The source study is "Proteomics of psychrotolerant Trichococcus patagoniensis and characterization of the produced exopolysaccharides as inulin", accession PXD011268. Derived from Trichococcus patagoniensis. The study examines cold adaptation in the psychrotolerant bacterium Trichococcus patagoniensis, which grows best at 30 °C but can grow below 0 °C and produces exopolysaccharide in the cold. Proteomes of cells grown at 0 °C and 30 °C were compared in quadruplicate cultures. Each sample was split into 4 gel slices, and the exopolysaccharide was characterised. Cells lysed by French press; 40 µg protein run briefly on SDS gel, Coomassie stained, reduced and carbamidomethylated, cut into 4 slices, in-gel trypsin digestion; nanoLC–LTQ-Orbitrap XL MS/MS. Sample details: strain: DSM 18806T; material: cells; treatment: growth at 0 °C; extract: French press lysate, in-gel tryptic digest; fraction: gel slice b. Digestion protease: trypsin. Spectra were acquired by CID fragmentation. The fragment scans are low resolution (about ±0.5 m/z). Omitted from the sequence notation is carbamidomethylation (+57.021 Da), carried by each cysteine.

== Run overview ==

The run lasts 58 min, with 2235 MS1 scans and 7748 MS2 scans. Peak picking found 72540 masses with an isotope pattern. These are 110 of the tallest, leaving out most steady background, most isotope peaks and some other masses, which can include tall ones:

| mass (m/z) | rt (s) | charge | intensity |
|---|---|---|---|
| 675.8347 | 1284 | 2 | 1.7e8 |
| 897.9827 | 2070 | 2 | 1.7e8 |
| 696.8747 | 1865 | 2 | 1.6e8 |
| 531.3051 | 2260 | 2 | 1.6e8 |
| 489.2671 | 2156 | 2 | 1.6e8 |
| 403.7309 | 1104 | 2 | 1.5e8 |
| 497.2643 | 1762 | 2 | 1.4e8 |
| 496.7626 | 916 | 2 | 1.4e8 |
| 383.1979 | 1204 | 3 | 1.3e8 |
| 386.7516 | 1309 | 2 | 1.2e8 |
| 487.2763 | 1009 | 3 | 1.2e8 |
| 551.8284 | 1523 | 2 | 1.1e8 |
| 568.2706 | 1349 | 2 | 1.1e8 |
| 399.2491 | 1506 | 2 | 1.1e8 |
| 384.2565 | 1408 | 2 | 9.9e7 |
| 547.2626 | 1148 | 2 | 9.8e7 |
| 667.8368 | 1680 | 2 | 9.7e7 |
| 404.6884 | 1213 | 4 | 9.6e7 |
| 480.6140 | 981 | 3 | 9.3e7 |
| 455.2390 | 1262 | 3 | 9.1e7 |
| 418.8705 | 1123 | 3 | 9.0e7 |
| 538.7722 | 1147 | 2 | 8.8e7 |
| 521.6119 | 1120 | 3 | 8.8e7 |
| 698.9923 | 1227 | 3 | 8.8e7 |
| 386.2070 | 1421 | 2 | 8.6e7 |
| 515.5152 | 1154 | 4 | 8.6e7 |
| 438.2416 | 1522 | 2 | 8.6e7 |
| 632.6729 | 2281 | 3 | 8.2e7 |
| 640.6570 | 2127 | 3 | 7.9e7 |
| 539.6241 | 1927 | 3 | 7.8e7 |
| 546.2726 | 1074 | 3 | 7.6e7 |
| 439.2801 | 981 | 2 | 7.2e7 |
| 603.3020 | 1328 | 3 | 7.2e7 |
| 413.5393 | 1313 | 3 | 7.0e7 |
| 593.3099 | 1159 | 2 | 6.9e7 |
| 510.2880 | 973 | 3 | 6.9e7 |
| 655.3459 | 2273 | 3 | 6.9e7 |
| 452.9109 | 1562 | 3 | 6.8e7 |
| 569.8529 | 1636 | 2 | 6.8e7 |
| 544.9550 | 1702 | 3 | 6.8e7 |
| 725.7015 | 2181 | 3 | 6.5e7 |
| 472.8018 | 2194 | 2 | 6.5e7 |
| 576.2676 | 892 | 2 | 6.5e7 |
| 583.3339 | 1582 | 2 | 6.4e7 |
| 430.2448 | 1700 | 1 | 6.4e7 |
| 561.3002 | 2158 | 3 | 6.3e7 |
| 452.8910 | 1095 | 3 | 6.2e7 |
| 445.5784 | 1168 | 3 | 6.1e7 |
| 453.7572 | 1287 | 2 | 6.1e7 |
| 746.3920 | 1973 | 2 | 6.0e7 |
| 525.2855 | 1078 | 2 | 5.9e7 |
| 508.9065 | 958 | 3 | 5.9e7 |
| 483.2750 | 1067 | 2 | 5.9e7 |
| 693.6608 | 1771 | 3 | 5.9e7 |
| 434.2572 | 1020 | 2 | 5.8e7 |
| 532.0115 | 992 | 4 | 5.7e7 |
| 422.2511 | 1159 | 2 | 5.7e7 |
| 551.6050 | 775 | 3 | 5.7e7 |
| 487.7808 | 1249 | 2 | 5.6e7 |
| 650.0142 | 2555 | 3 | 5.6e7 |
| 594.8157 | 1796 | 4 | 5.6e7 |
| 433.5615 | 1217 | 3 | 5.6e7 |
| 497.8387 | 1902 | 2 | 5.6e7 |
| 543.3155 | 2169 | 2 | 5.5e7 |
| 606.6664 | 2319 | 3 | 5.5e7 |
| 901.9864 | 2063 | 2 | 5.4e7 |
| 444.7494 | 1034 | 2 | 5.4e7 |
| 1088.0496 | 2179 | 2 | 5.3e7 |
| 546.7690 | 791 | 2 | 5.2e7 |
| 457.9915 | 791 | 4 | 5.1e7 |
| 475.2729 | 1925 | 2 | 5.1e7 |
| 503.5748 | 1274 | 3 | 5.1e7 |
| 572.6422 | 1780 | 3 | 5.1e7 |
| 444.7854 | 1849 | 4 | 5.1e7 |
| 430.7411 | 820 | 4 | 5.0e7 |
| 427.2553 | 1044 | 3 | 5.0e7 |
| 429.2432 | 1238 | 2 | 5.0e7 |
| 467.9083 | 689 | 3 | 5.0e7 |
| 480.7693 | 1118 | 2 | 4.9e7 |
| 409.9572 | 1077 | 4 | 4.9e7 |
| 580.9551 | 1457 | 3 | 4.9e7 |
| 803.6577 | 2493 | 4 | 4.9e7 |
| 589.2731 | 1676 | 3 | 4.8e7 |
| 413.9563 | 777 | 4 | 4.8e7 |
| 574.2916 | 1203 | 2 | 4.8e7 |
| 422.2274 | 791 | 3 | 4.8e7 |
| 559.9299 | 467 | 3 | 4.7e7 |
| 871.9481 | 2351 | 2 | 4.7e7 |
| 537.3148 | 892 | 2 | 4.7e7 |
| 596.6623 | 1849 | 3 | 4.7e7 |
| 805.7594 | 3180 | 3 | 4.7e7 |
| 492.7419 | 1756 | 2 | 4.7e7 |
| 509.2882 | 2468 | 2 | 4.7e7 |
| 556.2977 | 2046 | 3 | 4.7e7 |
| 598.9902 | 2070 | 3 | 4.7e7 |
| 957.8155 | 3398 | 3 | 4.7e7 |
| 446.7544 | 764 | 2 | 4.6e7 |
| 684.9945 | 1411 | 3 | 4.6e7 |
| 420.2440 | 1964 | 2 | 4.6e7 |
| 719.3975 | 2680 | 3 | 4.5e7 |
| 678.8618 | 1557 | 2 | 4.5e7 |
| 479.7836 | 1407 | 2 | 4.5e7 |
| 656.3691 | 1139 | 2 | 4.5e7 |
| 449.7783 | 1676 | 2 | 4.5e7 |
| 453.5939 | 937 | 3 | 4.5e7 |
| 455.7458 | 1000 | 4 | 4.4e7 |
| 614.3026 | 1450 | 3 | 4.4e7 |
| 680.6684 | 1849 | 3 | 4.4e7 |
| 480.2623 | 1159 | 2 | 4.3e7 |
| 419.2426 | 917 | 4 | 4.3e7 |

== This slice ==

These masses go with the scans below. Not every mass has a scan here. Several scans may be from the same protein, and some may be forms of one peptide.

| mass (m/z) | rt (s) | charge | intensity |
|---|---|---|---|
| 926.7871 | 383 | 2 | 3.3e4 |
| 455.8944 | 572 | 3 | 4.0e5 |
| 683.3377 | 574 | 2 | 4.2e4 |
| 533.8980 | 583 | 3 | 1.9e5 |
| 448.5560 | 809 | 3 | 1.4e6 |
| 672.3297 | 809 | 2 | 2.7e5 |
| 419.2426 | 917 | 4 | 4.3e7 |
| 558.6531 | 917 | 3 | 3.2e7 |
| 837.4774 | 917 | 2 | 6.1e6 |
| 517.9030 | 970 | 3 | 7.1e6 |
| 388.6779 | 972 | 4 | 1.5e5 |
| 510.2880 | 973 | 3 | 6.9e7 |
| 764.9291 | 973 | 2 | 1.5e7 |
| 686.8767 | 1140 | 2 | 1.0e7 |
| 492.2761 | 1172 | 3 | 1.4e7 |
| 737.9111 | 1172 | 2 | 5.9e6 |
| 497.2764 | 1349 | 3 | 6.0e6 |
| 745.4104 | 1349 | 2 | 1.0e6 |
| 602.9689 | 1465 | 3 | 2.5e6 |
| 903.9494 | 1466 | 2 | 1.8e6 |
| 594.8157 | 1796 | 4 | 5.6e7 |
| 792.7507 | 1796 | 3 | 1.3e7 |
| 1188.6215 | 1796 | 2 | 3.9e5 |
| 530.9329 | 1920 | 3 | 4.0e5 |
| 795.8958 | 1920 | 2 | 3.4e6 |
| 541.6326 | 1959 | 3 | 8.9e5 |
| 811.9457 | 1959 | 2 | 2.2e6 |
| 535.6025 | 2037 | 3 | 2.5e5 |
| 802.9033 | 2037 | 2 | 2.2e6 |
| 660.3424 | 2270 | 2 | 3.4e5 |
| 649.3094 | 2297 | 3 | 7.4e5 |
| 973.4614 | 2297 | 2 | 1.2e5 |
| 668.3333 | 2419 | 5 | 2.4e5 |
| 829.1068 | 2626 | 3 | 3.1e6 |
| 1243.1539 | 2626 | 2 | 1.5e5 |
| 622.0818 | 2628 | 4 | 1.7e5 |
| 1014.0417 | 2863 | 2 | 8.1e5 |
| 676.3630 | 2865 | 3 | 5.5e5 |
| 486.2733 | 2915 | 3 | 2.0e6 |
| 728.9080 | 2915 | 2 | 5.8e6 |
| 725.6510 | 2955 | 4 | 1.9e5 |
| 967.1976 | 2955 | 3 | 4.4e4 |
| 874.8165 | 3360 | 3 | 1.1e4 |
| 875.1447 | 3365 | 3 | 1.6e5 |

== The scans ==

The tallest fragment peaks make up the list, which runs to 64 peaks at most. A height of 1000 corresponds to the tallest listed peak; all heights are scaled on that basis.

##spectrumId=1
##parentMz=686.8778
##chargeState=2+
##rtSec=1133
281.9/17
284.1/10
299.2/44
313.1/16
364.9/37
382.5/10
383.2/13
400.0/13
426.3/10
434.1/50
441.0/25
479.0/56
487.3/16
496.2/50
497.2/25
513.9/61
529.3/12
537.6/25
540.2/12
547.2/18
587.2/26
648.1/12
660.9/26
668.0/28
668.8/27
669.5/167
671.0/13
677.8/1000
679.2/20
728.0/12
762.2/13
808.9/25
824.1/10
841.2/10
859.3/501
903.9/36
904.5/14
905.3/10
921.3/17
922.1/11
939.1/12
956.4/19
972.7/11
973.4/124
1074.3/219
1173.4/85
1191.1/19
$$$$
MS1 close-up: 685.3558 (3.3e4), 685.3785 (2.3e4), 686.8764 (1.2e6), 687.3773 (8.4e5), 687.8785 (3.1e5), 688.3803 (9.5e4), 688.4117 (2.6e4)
Candidate: QAVTNPNTISSIK (confident, 99%)
Protein: Chaperone protein DnaK (dnaK, A0A2T5ILN3)
Peak identities:
mz,ion
299.2,b3
434.1,y4
496.2,b5-H2O
513.9,b5
537.6,y10++
587.2,y11++
677.8,parent-H2O++
859.3,y8
973.4,y9
1074.3,y10
1173.4,y11

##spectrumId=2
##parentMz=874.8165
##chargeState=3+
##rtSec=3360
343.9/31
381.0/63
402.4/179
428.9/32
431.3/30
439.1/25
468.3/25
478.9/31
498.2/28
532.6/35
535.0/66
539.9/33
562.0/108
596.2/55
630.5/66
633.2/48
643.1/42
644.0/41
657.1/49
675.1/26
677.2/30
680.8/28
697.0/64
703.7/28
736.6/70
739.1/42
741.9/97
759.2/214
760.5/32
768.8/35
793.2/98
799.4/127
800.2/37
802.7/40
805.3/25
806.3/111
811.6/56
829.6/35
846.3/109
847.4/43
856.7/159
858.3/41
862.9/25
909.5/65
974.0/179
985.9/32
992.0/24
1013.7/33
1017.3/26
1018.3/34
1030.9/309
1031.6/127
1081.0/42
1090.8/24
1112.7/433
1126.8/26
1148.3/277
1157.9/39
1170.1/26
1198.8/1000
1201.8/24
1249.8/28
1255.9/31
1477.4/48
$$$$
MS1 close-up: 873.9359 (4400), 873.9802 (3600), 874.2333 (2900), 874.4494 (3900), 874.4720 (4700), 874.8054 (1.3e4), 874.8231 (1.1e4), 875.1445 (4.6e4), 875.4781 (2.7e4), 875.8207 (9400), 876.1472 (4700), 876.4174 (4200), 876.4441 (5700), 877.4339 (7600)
Candidate: LITAYDQPALGAVYKLVSIADESGK (probable, 90%)
Protein: Nicotinate phosphoribosyltransferase (C8U37_106171, A0A2T5IMK1)
Peak identities:
mz,ion
381.0,b4-H2O
535.0,y5
562.0,b5
677.2,b6
741.9,y21+++
768.8,y15++
799.4,y23+++
805.3,b7
806.3,y8
974.0,y19++
1018.3,y10
1030.9,y20++
1112.7,y21++
1148.3,y22++
1198.8,y23++

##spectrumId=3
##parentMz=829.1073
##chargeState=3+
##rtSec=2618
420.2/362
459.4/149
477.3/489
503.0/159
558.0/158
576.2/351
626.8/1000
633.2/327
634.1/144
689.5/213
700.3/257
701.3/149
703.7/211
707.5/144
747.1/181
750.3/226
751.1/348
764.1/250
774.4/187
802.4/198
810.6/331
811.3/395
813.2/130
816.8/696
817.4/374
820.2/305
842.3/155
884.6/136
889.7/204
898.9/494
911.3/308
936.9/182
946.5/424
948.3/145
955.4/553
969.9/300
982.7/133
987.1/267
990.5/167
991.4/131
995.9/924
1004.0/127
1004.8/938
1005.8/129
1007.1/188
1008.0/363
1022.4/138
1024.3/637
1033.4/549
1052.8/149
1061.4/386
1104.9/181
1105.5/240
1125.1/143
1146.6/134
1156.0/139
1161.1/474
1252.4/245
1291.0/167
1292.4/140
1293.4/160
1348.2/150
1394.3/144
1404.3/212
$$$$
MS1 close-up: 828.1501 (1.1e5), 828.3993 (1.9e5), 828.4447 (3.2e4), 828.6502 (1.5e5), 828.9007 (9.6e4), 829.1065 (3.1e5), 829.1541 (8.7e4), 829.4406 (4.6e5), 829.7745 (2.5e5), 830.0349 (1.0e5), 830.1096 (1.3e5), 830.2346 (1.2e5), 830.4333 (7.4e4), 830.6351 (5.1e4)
Candidate: QAMKDAGLTAPEIDEIILVGGSTR (probable, 90%)
Protein: Chaperone protein DnaK (dnaK, A0A2T5ILN3)
Peak identities:
mz,ion
420.2,y4
477.3,y5
576.2,y6
689.5,y7
750.3,y14++
802.4,y8
842.3,b16++
898.9,b17++
946.5,b18-H2O++
955.4,b18++
1033.4,b20++
1105.5,b22++
1156.0,b23++

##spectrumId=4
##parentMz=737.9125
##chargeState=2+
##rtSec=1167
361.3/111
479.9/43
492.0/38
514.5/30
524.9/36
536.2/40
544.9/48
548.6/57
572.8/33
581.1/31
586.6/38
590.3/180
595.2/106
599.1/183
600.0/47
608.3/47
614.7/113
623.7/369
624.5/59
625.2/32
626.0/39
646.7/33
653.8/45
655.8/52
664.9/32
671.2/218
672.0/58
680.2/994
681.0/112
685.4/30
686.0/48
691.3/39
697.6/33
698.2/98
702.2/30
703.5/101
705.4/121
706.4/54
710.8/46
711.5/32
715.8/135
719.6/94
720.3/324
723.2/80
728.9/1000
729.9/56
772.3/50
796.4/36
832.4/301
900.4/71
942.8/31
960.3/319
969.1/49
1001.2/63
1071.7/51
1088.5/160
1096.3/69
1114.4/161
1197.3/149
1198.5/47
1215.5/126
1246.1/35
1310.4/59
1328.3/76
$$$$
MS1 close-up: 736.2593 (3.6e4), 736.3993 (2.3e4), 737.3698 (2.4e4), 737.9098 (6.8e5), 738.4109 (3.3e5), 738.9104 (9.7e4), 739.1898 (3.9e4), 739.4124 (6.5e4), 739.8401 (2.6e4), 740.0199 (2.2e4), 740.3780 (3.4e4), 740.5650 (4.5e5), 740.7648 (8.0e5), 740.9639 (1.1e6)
Candidate: DLGTQKEQTITIK (confident, 99%)
Protein: Chaperone protein DnaK (dnaK, A0A2T5ILN3)
Peak identities:
mz,ion
361.3,y3
544.9,y9++
595.2,y10++
614.7,y11-H2O++
623.7,y11++
625.2,b6-H2O
680.2,y12++
685.4,y6-H2O
703.5,y6
728.9,parent-H2O++
772.3,b7
832.4,y7
900.4,b8
960.3,y8
1001.2,b9
1088.5,y9
1114.4,b10
1215.5,b11

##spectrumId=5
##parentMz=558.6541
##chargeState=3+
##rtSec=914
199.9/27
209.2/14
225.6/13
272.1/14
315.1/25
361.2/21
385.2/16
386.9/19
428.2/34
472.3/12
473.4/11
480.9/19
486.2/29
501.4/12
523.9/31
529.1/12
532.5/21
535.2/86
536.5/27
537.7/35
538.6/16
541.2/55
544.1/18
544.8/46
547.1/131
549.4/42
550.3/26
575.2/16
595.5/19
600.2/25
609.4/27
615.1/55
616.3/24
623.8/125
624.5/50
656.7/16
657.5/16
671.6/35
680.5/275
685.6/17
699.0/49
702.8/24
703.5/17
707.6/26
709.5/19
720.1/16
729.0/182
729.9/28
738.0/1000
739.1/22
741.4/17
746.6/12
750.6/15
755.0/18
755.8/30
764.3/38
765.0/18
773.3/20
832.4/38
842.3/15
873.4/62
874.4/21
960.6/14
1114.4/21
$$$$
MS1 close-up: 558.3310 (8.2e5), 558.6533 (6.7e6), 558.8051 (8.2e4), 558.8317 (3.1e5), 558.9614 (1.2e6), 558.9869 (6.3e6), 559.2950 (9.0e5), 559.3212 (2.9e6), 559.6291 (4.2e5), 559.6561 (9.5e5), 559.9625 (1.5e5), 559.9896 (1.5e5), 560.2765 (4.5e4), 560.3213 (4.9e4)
Relative to scan 4, the neutral mass is about 199.13 Da heavier. The peaks in common include that scan's y3, y7, y9++, y11++ and y12++.
Candidate: AKDLGTQKEQTITIK (confident, 99%)
Protein: Chaperone protein DnaK (dnaK, A0A2T5ILN3)
Peak identities:
mz,ion
199.9,b2
315.1,b3
361.2,y3
428.2,b4
535.2,y14+++
544.8,y9++
623.8,y11++
680.5,y12++
729.0,y13-H2O++
738.0,y13++
764.3,b14++
832.4,y7

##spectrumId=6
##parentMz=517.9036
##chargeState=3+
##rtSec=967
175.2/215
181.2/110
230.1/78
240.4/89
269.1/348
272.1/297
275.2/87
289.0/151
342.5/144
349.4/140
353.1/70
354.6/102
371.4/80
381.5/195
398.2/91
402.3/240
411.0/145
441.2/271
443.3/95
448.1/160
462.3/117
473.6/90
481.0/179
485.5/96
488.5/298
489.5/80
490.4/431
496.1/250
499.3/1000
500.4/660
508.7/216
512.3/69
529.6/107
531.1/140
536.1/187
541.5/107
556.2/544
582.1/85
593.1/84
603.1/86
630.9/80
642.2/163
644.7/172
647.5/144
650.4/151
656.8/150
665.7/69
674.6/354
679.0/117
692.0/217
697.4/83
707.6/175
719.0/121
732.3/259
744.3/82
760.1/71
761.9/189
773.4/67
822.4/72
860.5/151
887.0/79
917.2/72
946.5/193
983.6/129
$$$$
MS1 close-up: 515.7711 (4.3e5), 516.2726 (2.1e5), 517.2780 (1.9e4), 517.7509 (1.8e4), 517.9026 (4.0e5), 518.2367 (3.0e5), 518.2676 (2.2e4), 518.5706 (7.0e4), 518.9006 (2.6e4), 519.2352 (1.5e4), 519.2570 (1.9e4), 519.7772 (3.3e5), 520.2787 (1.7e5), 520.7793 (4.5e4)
Candidate: HMGDAGYKVEMEGK (confident, 99%)
Protein: Chaperone protein DnaK (dnaK, A0A2T5ILN3)
Peak identities:
mz,ion
269.1,b2
371.4,y10+++
411.0,y7++
441.2,b4
556.2,y10++
593.1,y5
642.2,y12++
665.7,b12-H2O++
674.6,b12++
732.3,b7
860.5,b8
983.6,y8

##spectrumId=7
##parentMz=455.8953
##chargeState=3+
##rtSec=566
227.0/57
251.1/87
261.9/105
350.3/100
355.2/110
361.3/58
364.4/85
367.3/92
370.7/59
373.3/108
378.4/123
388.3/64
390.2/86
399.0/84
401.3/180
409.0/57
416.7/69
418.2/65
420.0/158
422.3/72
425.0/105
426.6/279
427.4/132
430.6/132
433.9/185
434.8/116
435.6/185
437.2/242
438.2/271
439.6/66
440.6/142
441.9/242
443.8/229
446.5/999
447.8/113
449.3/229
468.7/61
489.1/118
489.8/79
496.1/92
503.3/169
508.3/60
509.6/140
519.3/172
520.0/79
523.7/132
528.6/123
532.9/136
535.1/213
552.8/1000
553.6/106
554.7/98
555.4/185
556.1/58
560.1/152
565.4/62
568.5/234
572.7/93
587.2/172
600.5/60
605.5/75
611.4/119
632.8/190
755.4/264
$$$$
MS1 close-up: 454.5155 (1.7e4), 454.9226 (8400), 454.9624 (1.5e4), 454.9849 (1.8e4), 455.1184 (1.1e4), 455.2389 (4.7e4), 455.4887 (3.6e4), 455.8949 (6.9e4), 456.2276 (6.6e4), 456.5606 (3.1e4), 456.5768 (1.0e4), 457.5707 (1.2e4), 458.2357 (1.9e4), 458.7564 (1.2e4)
Candidate: TCVLHPASSTHR (confident, 99%)
Protein: O-acetylhomoserine (Thiol)-lyase (C8U37_101176, A0A2T5IR78)
Peak identities:
mz,ion
361.3,b3
378.4,y7++
390.2,b7++
433.9,b8++
446.5,y8++
503.3,y9++
552.8,y10++
587.2,y5
611.4,b5
632.8,y11++
755.4,y7

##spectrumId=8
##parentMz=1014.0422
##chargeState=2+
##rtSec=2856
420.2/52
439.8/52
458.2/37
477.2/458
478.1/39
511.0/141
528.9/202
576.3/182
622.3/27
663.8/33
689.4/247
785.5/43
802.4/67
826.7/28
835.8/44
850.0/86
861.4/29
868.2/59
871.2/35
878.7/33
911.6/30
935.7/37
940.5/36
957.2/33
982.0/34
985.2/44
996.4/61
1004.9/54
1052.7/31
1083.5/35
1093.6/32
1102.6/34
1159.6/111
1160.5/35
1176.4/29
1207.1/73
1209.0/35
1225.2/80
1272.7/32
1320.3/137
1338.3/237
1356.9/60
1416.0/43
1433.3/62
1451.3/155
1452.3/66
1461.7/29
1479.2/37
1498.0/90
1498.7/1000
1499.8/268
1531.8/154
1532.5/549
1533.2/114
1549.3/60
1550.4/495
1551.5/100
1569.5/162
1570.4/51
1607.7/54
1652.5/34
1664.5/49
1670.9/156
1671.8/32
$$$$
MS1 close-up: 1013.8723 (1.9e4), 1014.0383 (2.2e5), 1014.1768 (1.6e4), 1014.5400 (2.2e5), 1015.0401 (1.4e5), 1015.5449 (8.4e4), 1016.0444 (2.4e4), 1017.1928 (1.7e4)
Against scan 3, this peptide measures about 458.23 Da lighter. The peaks in common include scan 3's y4, y5, y6, y7 and y8.
Candidate: DAGLTAPEIDEIILVGGSTR (confident, 99%)
Protein: Chaperone protein DnaK (dnaK, A0A2T5ILN3)
Peak identities:
mz,ion
420.2,y4
458.2,b5
477.2,y5
478.1,y5 13C
511.0,b6-H2O
528.9,b6
576.3,y6
689.4,y7
802.4,y8
835.8,y16++
868.2,b9
1004.9,parent-H2O++
1159.6,y11
1160.5,y11 13C
1272.7,y12
1338.3,b13
1498.7,y14
1499.8,y14 13C
1550.4,b15
1551.5,b15 13C
1569.5,y15
1570.4,y15 13C
1607.7,b16
1670.9,y16
1671.8,y16 13C

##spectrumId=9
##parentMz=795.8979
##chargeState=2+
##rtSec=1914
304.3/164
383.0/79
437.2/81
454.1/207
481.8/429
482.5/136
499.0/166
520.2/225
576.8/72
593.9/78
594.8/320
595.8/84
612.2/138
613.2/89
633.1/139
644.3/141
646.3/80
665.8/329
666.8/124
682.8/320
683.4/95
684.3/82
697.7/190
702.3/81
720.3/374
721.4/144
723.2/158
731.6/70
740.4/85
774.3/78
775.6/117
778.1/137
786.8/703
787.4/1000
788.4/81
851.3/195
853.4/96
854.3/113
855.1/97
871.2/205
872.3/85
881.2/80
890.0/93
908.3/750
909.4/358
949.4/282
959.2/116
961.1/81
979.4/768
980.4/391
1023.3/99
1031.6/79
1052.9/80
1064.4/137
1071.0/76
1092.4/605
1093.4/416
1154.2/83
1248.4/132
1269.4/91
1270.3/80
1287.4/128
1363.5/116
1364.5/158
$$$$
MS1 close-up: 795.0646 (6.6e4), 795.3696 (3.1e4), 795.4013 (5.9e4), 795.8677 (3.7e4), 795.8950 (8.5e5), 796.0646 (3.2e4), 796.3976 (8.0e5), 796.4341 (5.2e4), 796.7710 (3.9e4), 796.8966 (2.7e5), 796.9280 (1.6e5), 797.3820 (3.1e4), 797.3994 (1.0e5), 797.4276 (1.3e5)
Candidate: QVDGVIAGMSITDER (confident, 99%)
Protein: Amino acid ABC transporter substrate-binding protein (PAAT family) /amino acid ABC transporter membrane protein (PAAT family) (C8U37_12315, A0A2T5IBW2)
Peak identities:
mz,ion
304.3,y2
383.0,b4-NH3
499.0,b5
520.2,y4
612.2,b6
633.1,y5
682.8,y13++
683.4,b7
702.3,y6-H2O
720.3,y6
721.4,y6 13C
740.4,b8
786.8,parent-H2O++
851.3,y7
853.4,b9-H2O
854.3,b9-NH3
871.2,b9
872.3,b9 13C
908.3,y8
909.4,y8 13C
979.4,y9
980.4,y9 13C
1092.4,y10
1093.4,y10 13C
1248.4,y12
1287.4,b13
1363.5,y13

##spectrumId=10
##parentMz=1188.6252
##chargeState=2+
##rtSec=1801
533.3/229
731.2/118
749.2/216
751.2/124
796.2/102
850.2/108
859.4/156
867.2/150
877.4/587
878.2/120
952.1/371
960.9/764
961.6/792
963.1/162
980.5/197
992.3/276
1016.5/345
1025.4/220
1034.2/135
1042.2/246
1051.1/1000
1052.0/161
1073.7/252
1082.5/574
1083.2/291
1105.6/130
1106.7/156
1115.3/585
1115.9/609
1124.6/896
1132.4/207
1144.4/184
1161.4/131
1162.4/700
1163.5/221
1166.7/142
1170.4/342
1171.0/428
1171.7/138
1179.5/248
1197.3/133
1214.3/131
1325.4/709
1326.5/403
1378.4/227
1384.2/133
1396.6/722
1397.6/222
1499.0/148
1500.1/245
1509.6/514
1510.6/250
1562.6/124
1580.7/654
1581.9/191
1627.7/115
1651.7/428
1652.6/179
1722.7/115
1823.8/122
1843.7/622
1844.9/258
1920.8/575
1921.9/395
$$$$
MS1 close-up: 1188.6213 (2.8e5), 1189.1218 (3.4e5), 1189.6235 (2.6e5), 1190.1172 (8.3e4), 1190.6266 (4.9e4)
Candidate: IVNEPTAAALAYGLDKTDKEEK (confident, 99%)
Protein: Chaperone protein DnaK (dnaK, A0A2T5ILN3)
Peak identities:
mz,ion
533.3,y4
731.2,y6-H2O
749.2,y6
796.2,b8
850.2,b9-NH3
867.2,b9
877.4,y7
878.2,y7 13C
960.9,y18++
980.5,b10
992.3,y8
1025.4,y19++
1051.1,b20++
1082.5,y20++
1105.6,y9
1115.3,b21++
1132.4,y21++
1144.4,y10-H2O
1162.4,y10
1163.5,y10 13C
1179.5,parent-H2O++
1325.4,y11
1326.5,y11 13C
1396.6,y12
1397.6,y12 13C
1509.6,y13
1510.6,y13 13C
1562.6,y14-H2O
1580.7,y14
1627.7,b16
1651.7,y15
1652.6,y15 13C
1722.7,y16
1823.8,y17
1843.7,b18
1844.9,b18 13C
1920.8,y18
1921.9,y18 13C

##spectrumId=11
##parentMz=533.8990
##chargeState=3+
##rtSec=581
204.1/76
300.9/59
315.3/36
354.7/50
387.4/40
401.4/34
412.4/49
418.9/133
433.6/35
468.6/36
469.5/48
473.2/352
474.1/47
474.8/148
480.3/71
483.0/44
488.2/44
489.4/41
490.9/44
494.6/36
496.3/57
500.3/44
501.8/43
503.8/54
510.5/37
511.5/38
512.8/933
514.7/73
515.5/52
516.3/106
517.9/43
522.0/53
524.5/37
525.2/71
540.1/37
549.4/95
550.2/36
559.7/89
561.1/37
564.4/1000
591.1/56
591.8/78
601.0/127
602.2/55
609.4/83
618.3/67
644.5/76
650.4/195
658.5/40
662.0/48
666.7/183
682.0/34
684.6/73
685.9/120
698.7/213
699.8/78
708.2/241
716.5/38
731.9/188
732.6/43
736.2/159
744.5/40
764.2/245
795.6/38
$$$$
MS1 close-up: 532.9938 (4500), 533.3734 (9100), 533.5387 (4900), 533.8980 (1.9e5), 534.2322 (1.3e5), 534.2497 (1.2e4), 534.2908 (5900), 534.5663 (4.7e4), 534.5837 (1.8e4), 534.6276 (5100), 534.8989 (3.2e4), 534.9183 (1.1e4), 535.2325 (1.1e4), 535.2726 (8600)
Candidate: HM[Dioxidation]GDAGYKVEM[Oxidation]EGK (probable, 90%)
Protein: Chaperone protein DnaK (dnaK, A0A2T5ILN3)
Peak identities:
mz,ion
204.1,y2
418.9,y7++
473.2,b4
474.1,b4 13C
564.4,y10++
601.0,b6
602.2,b6 13C
609.4,y5
650.4,y12++
698.7,b12++
708.2,y6
731.9,y13++
764.2,b7

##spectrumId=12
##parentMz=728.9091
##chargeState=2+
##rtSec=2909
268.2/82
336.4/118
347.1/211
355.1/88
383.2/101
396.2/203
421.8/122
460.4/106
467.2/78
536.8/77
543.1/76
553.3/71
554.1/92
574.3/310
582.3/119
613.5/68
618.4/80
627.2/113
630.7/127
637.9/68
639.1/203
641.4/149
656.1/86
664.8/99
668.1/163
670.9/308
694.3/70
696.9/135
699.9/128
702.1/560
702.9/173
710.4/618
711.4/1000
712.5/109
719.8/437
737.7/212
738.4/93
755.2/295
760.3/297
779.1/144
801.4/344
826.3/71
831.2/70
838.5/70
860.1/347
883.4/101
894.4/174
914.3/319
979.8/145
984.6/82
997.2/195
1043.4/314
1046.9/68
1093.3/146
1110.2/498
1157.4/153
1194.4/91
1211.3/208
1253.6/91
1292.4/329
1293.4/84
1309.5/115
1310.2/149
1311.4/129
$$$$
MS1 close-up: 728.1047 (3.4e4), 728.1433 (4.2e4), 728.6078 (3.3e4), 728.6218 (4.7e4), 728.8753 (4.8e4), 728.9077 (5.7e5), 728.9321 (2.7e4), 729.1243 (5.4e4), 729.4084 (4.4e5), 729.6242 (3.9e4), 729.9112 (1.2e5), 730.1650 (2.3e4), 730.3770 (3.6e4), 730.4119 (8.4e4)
Candidate: DALNELVQNLTVK (confident, 99%)
Protein: Chaperone protein DnaK (dnaK, A0A2T5ILN3)
Peak identities:
mz,ion
347.1,y3
543.1,b5
574.3,y5
637.9,b6-H2O
639.1,b6-NH3
656.1,b6
670.9,y12++
702.1,y6
719.8,parent-H2O++
755.2,b7
801.4,y7
883.4,b8
914.3,y8
997.2,b9
1043.4,y9
1093.3,b10-NH3
1110.2,b10
1157.4,y10
1194.4,b11-NH3
1211.3,b11
1292.4,b12-H2O
1293.4,b12-H2O 13C

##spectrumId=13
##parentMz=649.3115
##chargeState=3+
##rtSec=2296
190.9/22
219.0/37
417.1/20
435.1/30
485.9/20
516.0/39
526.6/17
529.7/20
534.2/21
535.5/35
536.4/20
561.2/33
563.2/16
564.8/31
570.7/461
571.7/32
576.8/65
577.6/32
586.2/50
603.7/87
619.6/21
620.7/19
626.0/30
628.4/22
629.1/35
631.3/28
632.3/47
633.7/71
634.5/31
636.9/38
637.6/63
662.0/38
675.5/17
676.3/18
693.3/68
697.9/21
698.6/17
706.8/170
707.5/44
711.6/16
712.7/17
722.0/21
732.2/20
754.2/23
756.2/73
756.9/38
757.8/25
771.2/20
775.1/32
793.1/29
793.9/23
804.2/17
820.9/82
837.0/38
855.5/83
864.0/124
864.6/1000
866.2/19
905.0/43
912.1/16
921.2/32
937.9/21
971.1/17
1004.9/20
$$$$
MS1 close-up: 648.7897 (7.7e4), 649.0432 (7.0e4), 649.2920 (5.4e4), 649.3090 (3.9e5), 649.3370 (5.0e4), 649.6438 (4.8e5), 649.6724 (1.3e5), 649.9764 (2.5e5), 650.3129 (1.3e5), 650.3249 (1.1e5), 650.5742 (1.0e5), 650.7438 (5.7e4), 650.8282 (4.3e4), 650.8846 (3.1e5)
Candidate: AFSEVQMSGLWDEYKR (probable, 90%)
Protein: Nicotinate phosphoribosyltransferase (C8U37_106171, A0A2T5IMK1)
Peak identities:
mz,ion
219.0,b2
417.1,b4-H2O
435.1,b4
534.2,b5
570.7,y14-H2O+++
693.3,y5-NH3
706.8,y11++
820.9,y13++
855.5,y14-H2O++
864.6,y14++

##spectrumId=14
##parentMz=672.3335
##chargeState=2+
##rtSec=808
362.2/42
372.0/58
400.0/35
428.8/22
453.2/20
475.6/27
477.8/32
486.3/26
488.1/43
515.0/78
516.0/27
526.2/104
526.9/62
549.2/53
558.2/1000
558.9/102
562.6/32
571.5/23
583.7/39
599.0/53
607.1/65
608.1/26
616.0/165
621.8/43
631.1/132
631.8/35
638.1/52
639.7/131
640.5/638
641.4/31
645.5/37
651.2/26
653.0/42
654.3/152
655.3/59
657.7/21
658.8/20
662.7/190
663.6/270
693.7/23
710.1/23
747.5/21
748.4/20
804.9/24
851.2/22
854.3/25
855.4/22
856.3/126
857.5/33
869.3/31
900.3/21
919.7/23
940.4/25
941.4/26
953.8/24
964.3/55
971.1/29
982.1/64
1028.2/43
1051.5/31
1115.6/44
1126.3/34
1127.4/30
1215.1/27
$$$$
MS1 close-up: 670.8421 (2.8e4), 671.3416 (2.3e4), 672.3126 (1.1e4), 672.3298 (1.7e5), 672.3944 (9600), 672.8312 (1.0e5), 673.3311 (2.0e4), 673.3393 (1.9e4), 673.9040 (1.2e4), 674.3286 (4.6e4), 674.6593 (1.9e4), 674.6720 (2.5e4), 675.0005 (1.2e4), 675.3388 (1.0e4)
Candidate: LDSGDM[Oxidation]AYISKK (confident, 99%)
Protein: Nicotinate phosphoribosyltransferase (C8U37_106171, A0A2T5IMK1)
Peak identities:
mz,ion
362.2,y3
488.1,b5
558.2,y10++
616.0,y11++
638.1,y5
851.2,b8-H2O
856.3,y7
869.3,b8
964.3,b9-H2O
982.1,b9
1028.2,y9

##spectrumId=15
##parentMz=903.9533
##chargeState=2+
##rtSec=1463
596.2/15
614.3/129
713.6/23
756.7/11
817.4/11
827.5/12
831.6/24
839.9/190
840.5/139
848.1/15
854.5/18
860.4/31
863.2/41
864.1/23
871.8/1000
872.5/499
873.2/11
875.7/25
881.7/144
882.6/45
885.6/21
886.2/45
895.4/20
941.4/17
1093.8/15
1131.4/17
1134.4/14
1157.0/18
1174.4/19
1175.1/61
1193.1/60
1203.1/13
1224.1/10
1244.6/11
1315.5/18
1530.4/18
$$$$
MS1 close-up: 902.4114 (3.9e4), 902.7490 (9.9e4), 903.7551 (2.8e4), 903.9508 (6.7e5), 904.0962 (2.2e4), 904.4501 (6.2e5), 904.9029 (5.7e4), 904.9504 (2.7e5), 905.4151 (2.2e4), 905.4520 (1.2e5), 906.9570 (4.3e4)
Candidate: YLGASADTSLDVPAQNGK (probable, 90%)
Protein: Amino acid ABC transporter substrate-binding protein (PAAT family) /amino acid ABC transporter membrane protein (PAAT family) (C8U37_12315, A0A2T5IBW2)
Peak identities:
mz,ion
614.3,y6

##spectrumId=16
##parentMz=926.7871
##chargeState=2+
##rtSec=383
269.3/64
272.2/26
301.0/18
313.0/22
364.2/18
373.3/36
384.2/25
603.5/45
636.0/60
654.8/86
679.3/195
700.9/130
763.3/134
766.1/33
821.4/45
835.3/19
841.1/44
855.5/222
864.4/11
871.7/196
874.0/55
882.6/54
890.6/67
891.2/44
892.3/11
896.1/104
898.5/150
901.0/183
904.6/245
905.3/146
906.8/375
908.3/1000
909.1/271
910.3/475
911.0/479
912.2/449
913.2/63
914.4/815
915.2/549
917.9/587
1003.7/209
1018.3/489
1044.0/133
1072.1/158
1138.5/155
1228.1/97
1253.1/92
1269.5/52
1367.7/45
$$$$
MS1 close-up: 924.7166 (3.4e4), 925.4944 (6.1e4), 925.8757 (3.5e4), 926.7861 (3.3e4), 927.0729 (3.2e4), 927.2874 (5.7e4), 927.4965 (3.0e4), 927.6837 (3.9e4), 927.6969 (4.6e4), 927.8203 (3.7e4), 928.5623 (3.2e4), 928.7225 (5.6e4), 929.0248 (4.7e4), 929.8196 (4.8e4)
Candidate: none found

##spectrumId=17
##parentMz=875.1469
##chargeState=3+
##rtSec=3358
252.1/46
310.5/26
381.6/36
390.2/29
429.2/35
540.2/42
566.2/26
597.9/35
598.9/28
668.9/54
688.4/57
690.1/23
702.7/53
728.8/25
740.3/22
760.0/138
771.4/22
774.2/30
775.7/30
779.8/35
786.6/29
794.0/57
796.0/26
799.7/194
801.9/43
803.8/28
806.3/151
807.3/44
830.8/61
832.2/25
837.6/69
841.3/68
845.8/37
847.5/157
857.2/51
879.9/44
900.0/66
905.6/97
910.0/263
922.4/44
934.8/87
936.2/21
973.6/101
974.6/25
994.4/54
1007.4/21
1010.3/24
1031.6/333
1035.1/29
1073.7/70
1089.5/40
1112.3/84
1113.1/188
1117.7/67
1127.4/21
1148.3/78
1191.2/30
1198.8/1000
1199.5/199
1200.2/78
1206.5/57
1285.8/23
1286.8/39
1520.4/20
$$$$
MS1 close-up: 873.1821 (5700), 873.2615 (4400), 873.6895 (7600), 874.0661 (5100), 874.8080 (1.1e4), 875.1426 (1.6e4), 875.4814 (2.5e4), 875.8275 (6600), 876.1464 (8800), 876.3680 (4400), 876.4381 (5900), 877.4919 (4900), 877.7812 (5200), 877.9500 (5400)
Candidate: LITAYDQ[Deamidated]PALGAVYKLVSIADESGK (possible, 50%); else LITAYDQPALGAVYKLVSIADESGK via the M+1 peak (unlikely, 25%)
Protein: Nicotinate phosphoribosyltransferase (C8U37_106171, A0A2T5IMK1), if the peptide is right
Peak identities for the first candidate:
mz,ion
740.3,y14++
760.0,y15-H2O++ or y22-H2O+++
799.7,y23+++
806.3,y8 or b7
905.6,y9
910.0,y18++ or b17++
1031.6,y20++
1113.1,y21++
1127.4,b11-NH3
1198.8,y23++

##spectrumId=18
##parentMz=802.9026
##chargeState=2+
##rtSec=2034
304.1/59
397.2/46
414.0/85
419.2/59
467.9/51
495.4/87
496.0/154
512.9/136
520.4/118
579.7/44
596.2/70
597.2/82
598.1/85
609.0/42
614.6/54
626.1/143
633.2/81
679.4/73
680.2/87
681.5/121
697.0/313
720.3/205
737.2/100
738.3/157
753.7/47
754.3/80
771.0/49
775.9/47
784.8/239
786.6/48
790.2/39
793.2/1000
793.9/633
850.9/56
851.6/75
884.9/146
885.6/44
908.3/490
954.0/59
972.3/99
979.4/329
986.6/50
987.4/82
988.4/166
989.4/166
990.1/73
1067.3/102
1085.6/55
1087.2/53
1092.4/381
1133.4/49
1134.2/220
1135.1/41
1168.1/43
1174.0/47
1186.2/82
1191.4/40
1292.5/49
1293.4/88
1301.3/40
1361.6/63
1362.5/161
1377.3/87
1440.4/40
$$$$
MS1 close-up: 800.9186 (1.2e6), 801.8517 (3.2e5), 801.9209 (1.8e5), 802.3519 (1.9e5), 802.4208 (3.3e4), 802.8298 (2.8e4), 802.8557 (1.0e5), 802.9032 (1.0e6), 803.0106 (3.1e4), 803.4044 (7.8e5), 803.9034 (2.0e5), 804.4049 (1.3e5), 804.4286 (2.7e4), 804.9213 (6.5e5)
Candidate: QVDAVIAGMSITDER (confident, 99%)
Protein: Amino acid ABC transporter substrate-binding protein (PAAT family) /amino acid ABC transporter membrane protein (PAAT family) (C8U37_12315, A0A2T5IBW2)
Peak identities:
mz,ion
304.1,y2
397.2,b4-NH3
414.0,b4
419.2,y3
496.0,b5-NH3
512.9,b5
520.4,y4
596.2,y11++
598.1,a6
609.0,b6-NH3
626.1,b6
633.2,y5
679.4,b7-H2O
680.2,b7-NH3 or y13-H2O++
697.0,b7
720.3,y6
737.2,b8-NH3
754.3,b8
793.9,parent-H2O++
908.3,y8
972.3,b10
979.4,y9
1067.3,b11-H2O
1085.6,b11
1092.4,y10
1186.2,b12
1191.4,y11
1377.3,y13

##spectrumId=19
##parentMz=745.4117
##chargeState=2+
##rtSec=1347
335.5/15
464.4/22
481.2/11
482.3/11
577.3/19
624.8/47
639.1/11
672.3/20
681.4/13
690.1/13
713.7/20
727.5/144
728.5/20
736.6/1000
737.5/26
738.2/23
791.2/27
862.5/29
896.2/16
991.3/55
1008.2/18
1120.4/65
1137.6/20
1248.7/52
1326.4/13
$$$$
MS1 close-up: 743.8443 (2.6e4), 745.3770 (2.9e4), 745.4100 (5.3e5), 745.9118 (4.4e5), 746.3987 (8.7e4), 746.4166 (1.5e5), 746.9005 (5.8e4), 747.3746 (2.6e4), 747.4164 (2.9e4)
Candidate: QIKEEATLLESTK (confident, 99%)
Protein: Nicotinate phosphoribosyltransferase (C8U37_106171, A0A2T5IMK1)
Peak identities:
mz,ion
464.4,y4
481.2,b4-H2O
577.3,y5
624.8,y11++
736.6,parent-H2O++
791.2,y7
862.5,y8
991.3,y9
1120.4,y10
1137.6,b10-H2O
1248.7,y11

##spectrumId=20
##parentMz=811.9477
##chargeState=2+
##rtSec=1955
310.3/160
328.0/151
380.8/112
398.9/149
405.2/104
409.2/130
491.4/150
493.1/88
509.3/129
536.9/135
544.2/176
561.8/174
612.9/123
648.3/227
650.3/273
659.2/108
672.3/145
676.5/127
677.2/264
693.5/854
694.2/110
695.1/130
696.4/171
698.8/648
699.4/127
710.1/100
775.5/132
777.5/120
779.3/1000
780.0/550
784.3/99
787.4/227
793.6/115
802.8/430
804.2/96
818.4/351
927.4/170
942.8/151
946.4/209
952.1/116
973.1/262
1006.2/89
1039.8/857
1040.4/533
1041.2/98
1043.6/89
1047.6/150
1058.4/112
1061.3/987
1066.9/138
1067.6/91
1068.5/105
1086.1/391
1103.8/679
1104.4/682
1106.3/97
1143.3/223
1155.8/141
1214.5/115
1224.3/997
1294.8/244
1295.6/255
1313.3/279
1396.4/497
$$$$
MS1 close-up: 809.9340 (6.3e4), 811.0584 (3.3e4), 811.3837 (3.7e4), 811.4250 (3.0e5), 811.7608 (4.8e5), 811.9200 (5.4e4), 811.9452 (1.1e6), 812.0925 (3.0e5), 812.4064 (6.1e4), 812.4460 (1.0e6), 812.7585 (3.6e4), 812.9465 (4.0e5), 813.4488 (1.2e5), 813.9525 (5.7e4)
Compared with scan 2, the neutral mass is about 999.55 Da lighter. The peaks in common include scan 2's b6. Shifted by that mass, divided by the ion's charge: scan 2's y22++ to 648.3 (y12++ here), y23++ to 698.8 (y13++ here).
Candidate: LITAYDQPALGAVYK (confident, 99%)
Protein: Nicotinate phosphoribosyltransferase (C8U37_106171, A0A2T5IMK1)
Peak identities:
mz,ion
328.0,b3
398.9,b4
536.9,y5
544.2,b5-H2O
648.3,y12++
650.3,y6
659.2,b6-H2O
677.2,b6
698.8,y13++
802.8,parent-H2O++
818.4,y8
946.4,y9
973.1,b9
1061.3,y10
1086.1,b10
1143.3,b11
1214.5,b12
1224.3,y11
1295.6,y12 or b13-H2O
1313.3,b13
1396.4,y13

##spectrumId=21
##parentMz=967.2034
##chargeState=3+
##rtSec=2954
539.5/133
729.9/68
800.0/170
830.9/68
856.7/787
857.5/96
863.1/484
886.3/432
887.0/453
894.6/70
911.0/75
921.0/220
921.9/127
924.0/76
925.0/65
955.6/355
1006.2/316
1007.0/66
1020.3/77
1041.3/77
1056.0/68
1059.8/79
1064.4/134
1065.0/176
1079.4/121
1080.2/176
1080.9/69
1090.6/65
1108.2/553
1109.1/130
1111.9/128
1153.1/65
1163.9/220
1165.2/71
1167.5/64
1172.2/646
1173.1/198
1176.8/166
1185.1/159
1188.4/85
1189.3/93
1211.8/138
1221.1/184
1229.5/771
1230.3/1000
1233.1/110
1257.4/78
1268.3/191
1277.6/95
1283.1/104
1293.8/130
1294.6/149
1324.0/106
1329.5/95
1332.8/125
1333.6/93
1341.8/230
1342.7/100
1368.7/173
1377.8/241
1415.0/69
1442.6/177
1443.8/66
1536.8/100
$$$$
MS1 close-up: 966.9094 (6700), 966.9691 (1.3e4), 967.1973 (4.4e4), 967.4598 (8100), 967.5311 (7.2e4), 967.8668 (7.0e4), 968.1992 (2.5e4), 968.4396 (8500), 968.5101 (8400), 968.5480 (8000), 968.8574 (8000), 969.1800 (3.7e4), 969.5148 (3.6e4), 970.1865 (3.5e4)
Candidate: EIAKDQGFGIEIRPLGFNAALQALEAK (confident, 99%)
Protein: Amino acid ABC transporter substrate-binding protein (PAAT family) /amino acid ABC transporter membrane protein (PAAT family) (C8U37_12315, A0A2T5IBW2)
Peak identities:
mz,ion
729.9,b13++
800.0,y15++
856.7,y16++
863.1,b16++ or y24+++
887.0,y25+++
921.0,y17++
1006.2,y19++
1020.3,b19-H2O++
1059.8,b10
1065.0,b20++
1108.2,y21++
1172.2,y22++
1185.1,b22++
1188.4,b11
1211.8,b23-H2O++
1229.5,y23++
1268.3,b24-H2O++
1277.6,b24++
1293.8,y24++
1329.5,y25++
1332.8,b25-H2O++
1341.8,b25++
1536.8,b14-H2O

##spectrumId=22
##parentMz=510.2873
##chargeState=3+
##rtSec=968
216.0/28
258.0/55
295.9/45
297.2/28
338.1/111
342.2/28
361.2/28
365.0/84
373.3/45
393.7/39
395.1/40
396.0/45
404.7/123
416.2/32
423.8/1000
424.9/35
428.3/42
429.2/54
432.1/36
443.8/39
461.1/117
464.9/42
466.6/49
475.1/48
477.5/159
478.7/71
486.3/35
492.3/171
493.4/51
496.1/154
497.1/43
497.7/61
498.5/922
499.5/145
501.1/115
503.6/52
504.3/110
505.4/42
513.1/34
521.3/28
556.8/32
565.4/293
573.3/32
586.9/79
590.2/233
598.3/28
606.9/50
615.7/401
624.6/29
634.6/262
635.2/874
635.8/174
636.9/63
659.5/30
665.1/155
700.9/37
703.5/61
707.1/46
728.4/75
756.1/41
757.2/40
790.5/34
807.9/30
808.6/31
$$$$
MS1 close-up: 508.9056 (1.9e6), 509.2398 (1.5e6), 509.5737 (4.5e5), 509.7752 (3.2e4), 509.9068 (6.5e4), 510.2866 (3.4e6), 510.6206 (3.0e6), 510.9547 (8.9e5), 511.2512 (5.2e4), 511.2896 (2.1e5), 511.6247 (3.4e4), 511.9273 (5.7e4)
Compared with scan 1, this peptide measures about 156.10 Da heavier. Moved by the same mass, divided by the ion's charge: scan 1's y4 to 590.2 (y5 here), y10++ to 615.7 (y11++ here), y11++ to 665.1 (y12++ here).
Candidate: QAVTNPNTISSIKR (confident, 99%)
Protein: Chaperone protein DnaK (dnaK, A0A2T5ILN3)
Peak identities:
mz,ion
404.7,b8-H2O++
504.3,parent-H2O+++
565.4,y10++
590.2,y5
615.7,y11++
665.1,y12++
703.5,y6

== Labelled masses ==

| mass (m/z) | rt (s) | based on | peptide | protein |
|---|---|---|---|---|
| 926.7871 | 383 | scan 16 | unlabelled | - |
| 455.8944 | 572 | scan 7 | TCVLHPASSTHR | O-acetylhomoserine (Thiol)-lyase (A0A2T5IR78) |
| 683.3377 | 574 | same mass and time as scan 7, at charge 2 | TCVLHPASSTHR | O-acetylhomoserine (Thiol)-lyase (A0A2T5IR78) |
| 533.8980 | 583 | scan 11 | HM[Dioxidation]GDAGYKVEM[Oxidation]EGK | dnaK |
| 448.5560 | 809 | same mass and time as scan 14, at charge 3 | LDSGDM[Oxidation]AYISKK | Nicotinate phosphoribosyltransferase (A0A2T5IMK1) |
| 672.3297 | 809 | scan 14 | LDSGDM[Oxidation]AYISKK | Nicotinate phosphoribosyltransferase (A0A2T5IMK1) |
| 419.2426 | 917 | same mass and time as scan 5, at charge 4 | AKDLGTQKEQTITIK | dnaK |
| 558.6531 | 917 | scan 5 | AKDLGTQKEQTITIK | dnaK |
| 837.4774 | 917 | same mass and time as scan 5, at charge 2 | AKDLGTQKEQTITIK | dnaK |
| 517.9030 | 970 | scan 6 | HMGDAGYKVEMEGK | dnaK |
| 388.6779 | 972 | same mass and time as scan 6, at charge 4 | HMGDAGYKVEMEGK | dnaK |
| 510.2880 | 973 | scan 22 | QAVTNPNTISSIKR | dnaK |
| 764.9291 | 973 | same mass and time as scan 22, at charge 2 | QAVTNPNTISSIKR | dnaK |
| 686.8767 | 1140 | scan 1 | QAVTNPNTISSIK | dnaK |
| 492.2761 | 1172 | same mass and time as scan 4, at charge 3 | DLGTQKEQTITIK | dnaK |
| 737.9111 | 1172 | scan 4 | DLGTQKEQTITIK | dnaK |
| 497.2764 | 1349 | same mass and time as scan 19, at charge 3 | QIKEEATLLESTK | Nicotinate phosphoribosyltransferase (A0A2T5IMK1) |
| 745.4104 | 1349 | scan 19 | QIKEEATLLESTK | Nicotinate phosphoribosyltransferase (A0A2T5IMK1) |
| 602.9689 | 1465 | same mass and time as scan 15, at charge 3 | YLGASADTSLDVPAQNGK | Amino acid ABC transporter substrate-binding protein (PAAT family) /amino acid ABC transporter membrane protein (PAAT family) (A0A2T5IBW2) |
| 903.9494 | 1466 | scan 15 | YLGASADTSLDVPAQNGK | Amino acid ABC transporter substrate-binding protein (PAAT family) /amino acid ABC transporter membrane protein (PAAT family) (A0A2T5IBW2) |
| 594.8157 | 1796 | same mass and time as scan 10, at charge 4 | IVNEPTAAALAYGLDKTDKEEK | dnaK |
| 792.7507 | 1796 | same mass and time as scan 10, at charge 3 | IVNEPTAAALAYGLDKTDKEEK | dnaK |
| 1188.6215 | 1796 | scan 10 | IVNEPTAAALAYGLDKTDKEEK | dnaK |
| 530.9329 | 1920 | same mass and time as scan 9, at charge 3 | QVDGVIAGMSITDER | Amino acid ABC transporter substrate-binding protein (PAAT family) /amino acid ABC transporter membrane protein (PAAT family) (A0A2T5IBW2) |
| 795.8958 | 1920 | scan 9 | QVDGVIAGMSITDER | Amino acid ABC transporter substrate-binding protein (PAAT family) /amino acid ABC transporter membrane protein (PAAT family) (A0A2T5IBW2) |
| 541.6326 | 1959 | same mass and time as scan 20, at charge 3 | LITAYDQPALGAVYK | Nicotinate phosphoribosyltransferase (A0A2T5IMK1) |
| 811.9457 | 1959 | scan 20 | LITAYDQPALGAVYK | Nicotinate phosphoribosyltransferase (A0A2T5IMK1) |
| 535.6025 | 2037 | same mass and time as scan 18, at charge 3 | QVDAVIAGMSITDER | Amino acid ABC transporter substrate-binding protein (PAAT family) /amino acid ABC transporter membrane protein (PAAT family) (A0A2T5IBW2) |
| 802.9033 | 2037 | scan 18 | QVDAVIAGMSITDER | Amino acid ABC transporter substrate-binding protein (PAAT family) /amino acid ABC transporter membrane protein (PAAT family) (A0A2T5IBW2) |
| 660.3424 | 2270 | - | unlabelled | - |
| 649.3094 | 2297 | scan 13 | AFSEVQMSGLWDEYKR | Nicotinate phosphoribosyltransferase (A0A2T5IMK1) |
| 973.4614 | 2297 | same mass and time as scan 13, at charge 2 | AFSEVQMSGLWDEYKR | Nicotinate phosphoribosyltransferase (A0A2T5IMK1) |
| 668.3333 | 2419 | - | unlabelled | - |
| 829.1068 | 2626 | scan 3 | QAMKDAGLTAPEIDEIILVGGSTR | dnaK |
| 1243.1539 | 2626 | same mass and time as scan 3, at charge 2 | QAMKDAGLTAPEIDEIILVGGSTR | dnaK |
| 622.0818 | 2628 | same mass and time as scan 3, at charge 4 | QAMKDAGLTAPEIDEIILVGGSTR | dnaK |
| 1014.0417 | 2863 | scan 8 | DAGLTAPEIDEIILVGGSTR | dnaK |
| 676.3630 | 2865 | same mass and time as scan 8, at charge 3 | DAGLTAPEIDEIILVGGSTR | dnaK |
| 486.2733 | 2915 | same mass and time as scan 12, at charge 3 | DALNELVQNLTVK | dnaK |
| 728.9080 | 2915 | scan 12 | DALNELVQNLTVK | dnaK |
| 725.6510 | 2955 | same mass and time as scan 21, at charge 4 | EIAKDQGFGIEIRPLGFNAALQALEAK | Amino acid ABC transporter substrate-binding protein (PAAT family) /amino acid ABC transporter membrane protein (PAAT family) (A0A2T5IBW2) |
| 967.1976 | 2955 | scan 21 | EIAKDQGFGIEIRPLGFNAALQALEAK | Amino acid ABC transporter substrate-binding protein (PAAT family) /amino acid ABC transporter membrane protein (PAAT family) (A0A2T5IBW2) |
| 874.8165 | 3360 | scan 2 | LITAYDQPALGAVYKLVSIADESGK | Nicotinate phosphoribosyltransferase (A0A2T5IMK1) |
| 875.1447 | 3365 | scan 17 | LITAYDQ[Deamidated]PALGAVYKLVSIADESGK (only a guess) | Nicotinate phosphoribosyltransferase (A0A2T5IMK1), if the peptide is right |

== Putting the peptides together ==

- Scans 1, 3, 4, 5, 6, 8, 10, 11, 12 and 22: 9 peptides of Chaperone protein DnaK (dnaK, A0A2T5ILN3). These scans cover residues 56-83, 143-164, 293-316, 459-473 and 560-572 of its 606 residues.
- Scans 2, 13, 14, 19 and 20: 5 peptides of Nicotinate phosphoribosyltransferase (C8U37_106171, A0A2T5IMK1). These scans cover residues 263-274, 319-343, 438-453 and 482-494 of its 494 residues. Scan 17 may belong here too.
- Scans 9, 15, 18 and 21: 4 peptides of Amino acid ABC transporter substrate-binding protein (PAAT family) /amino acid ABC transporter membrane protein (PAAT family) (C8U37_12315, A0A2T5IBW2). These scans cover residues 95-109, 255-272 and 304-345 of its 717 residues.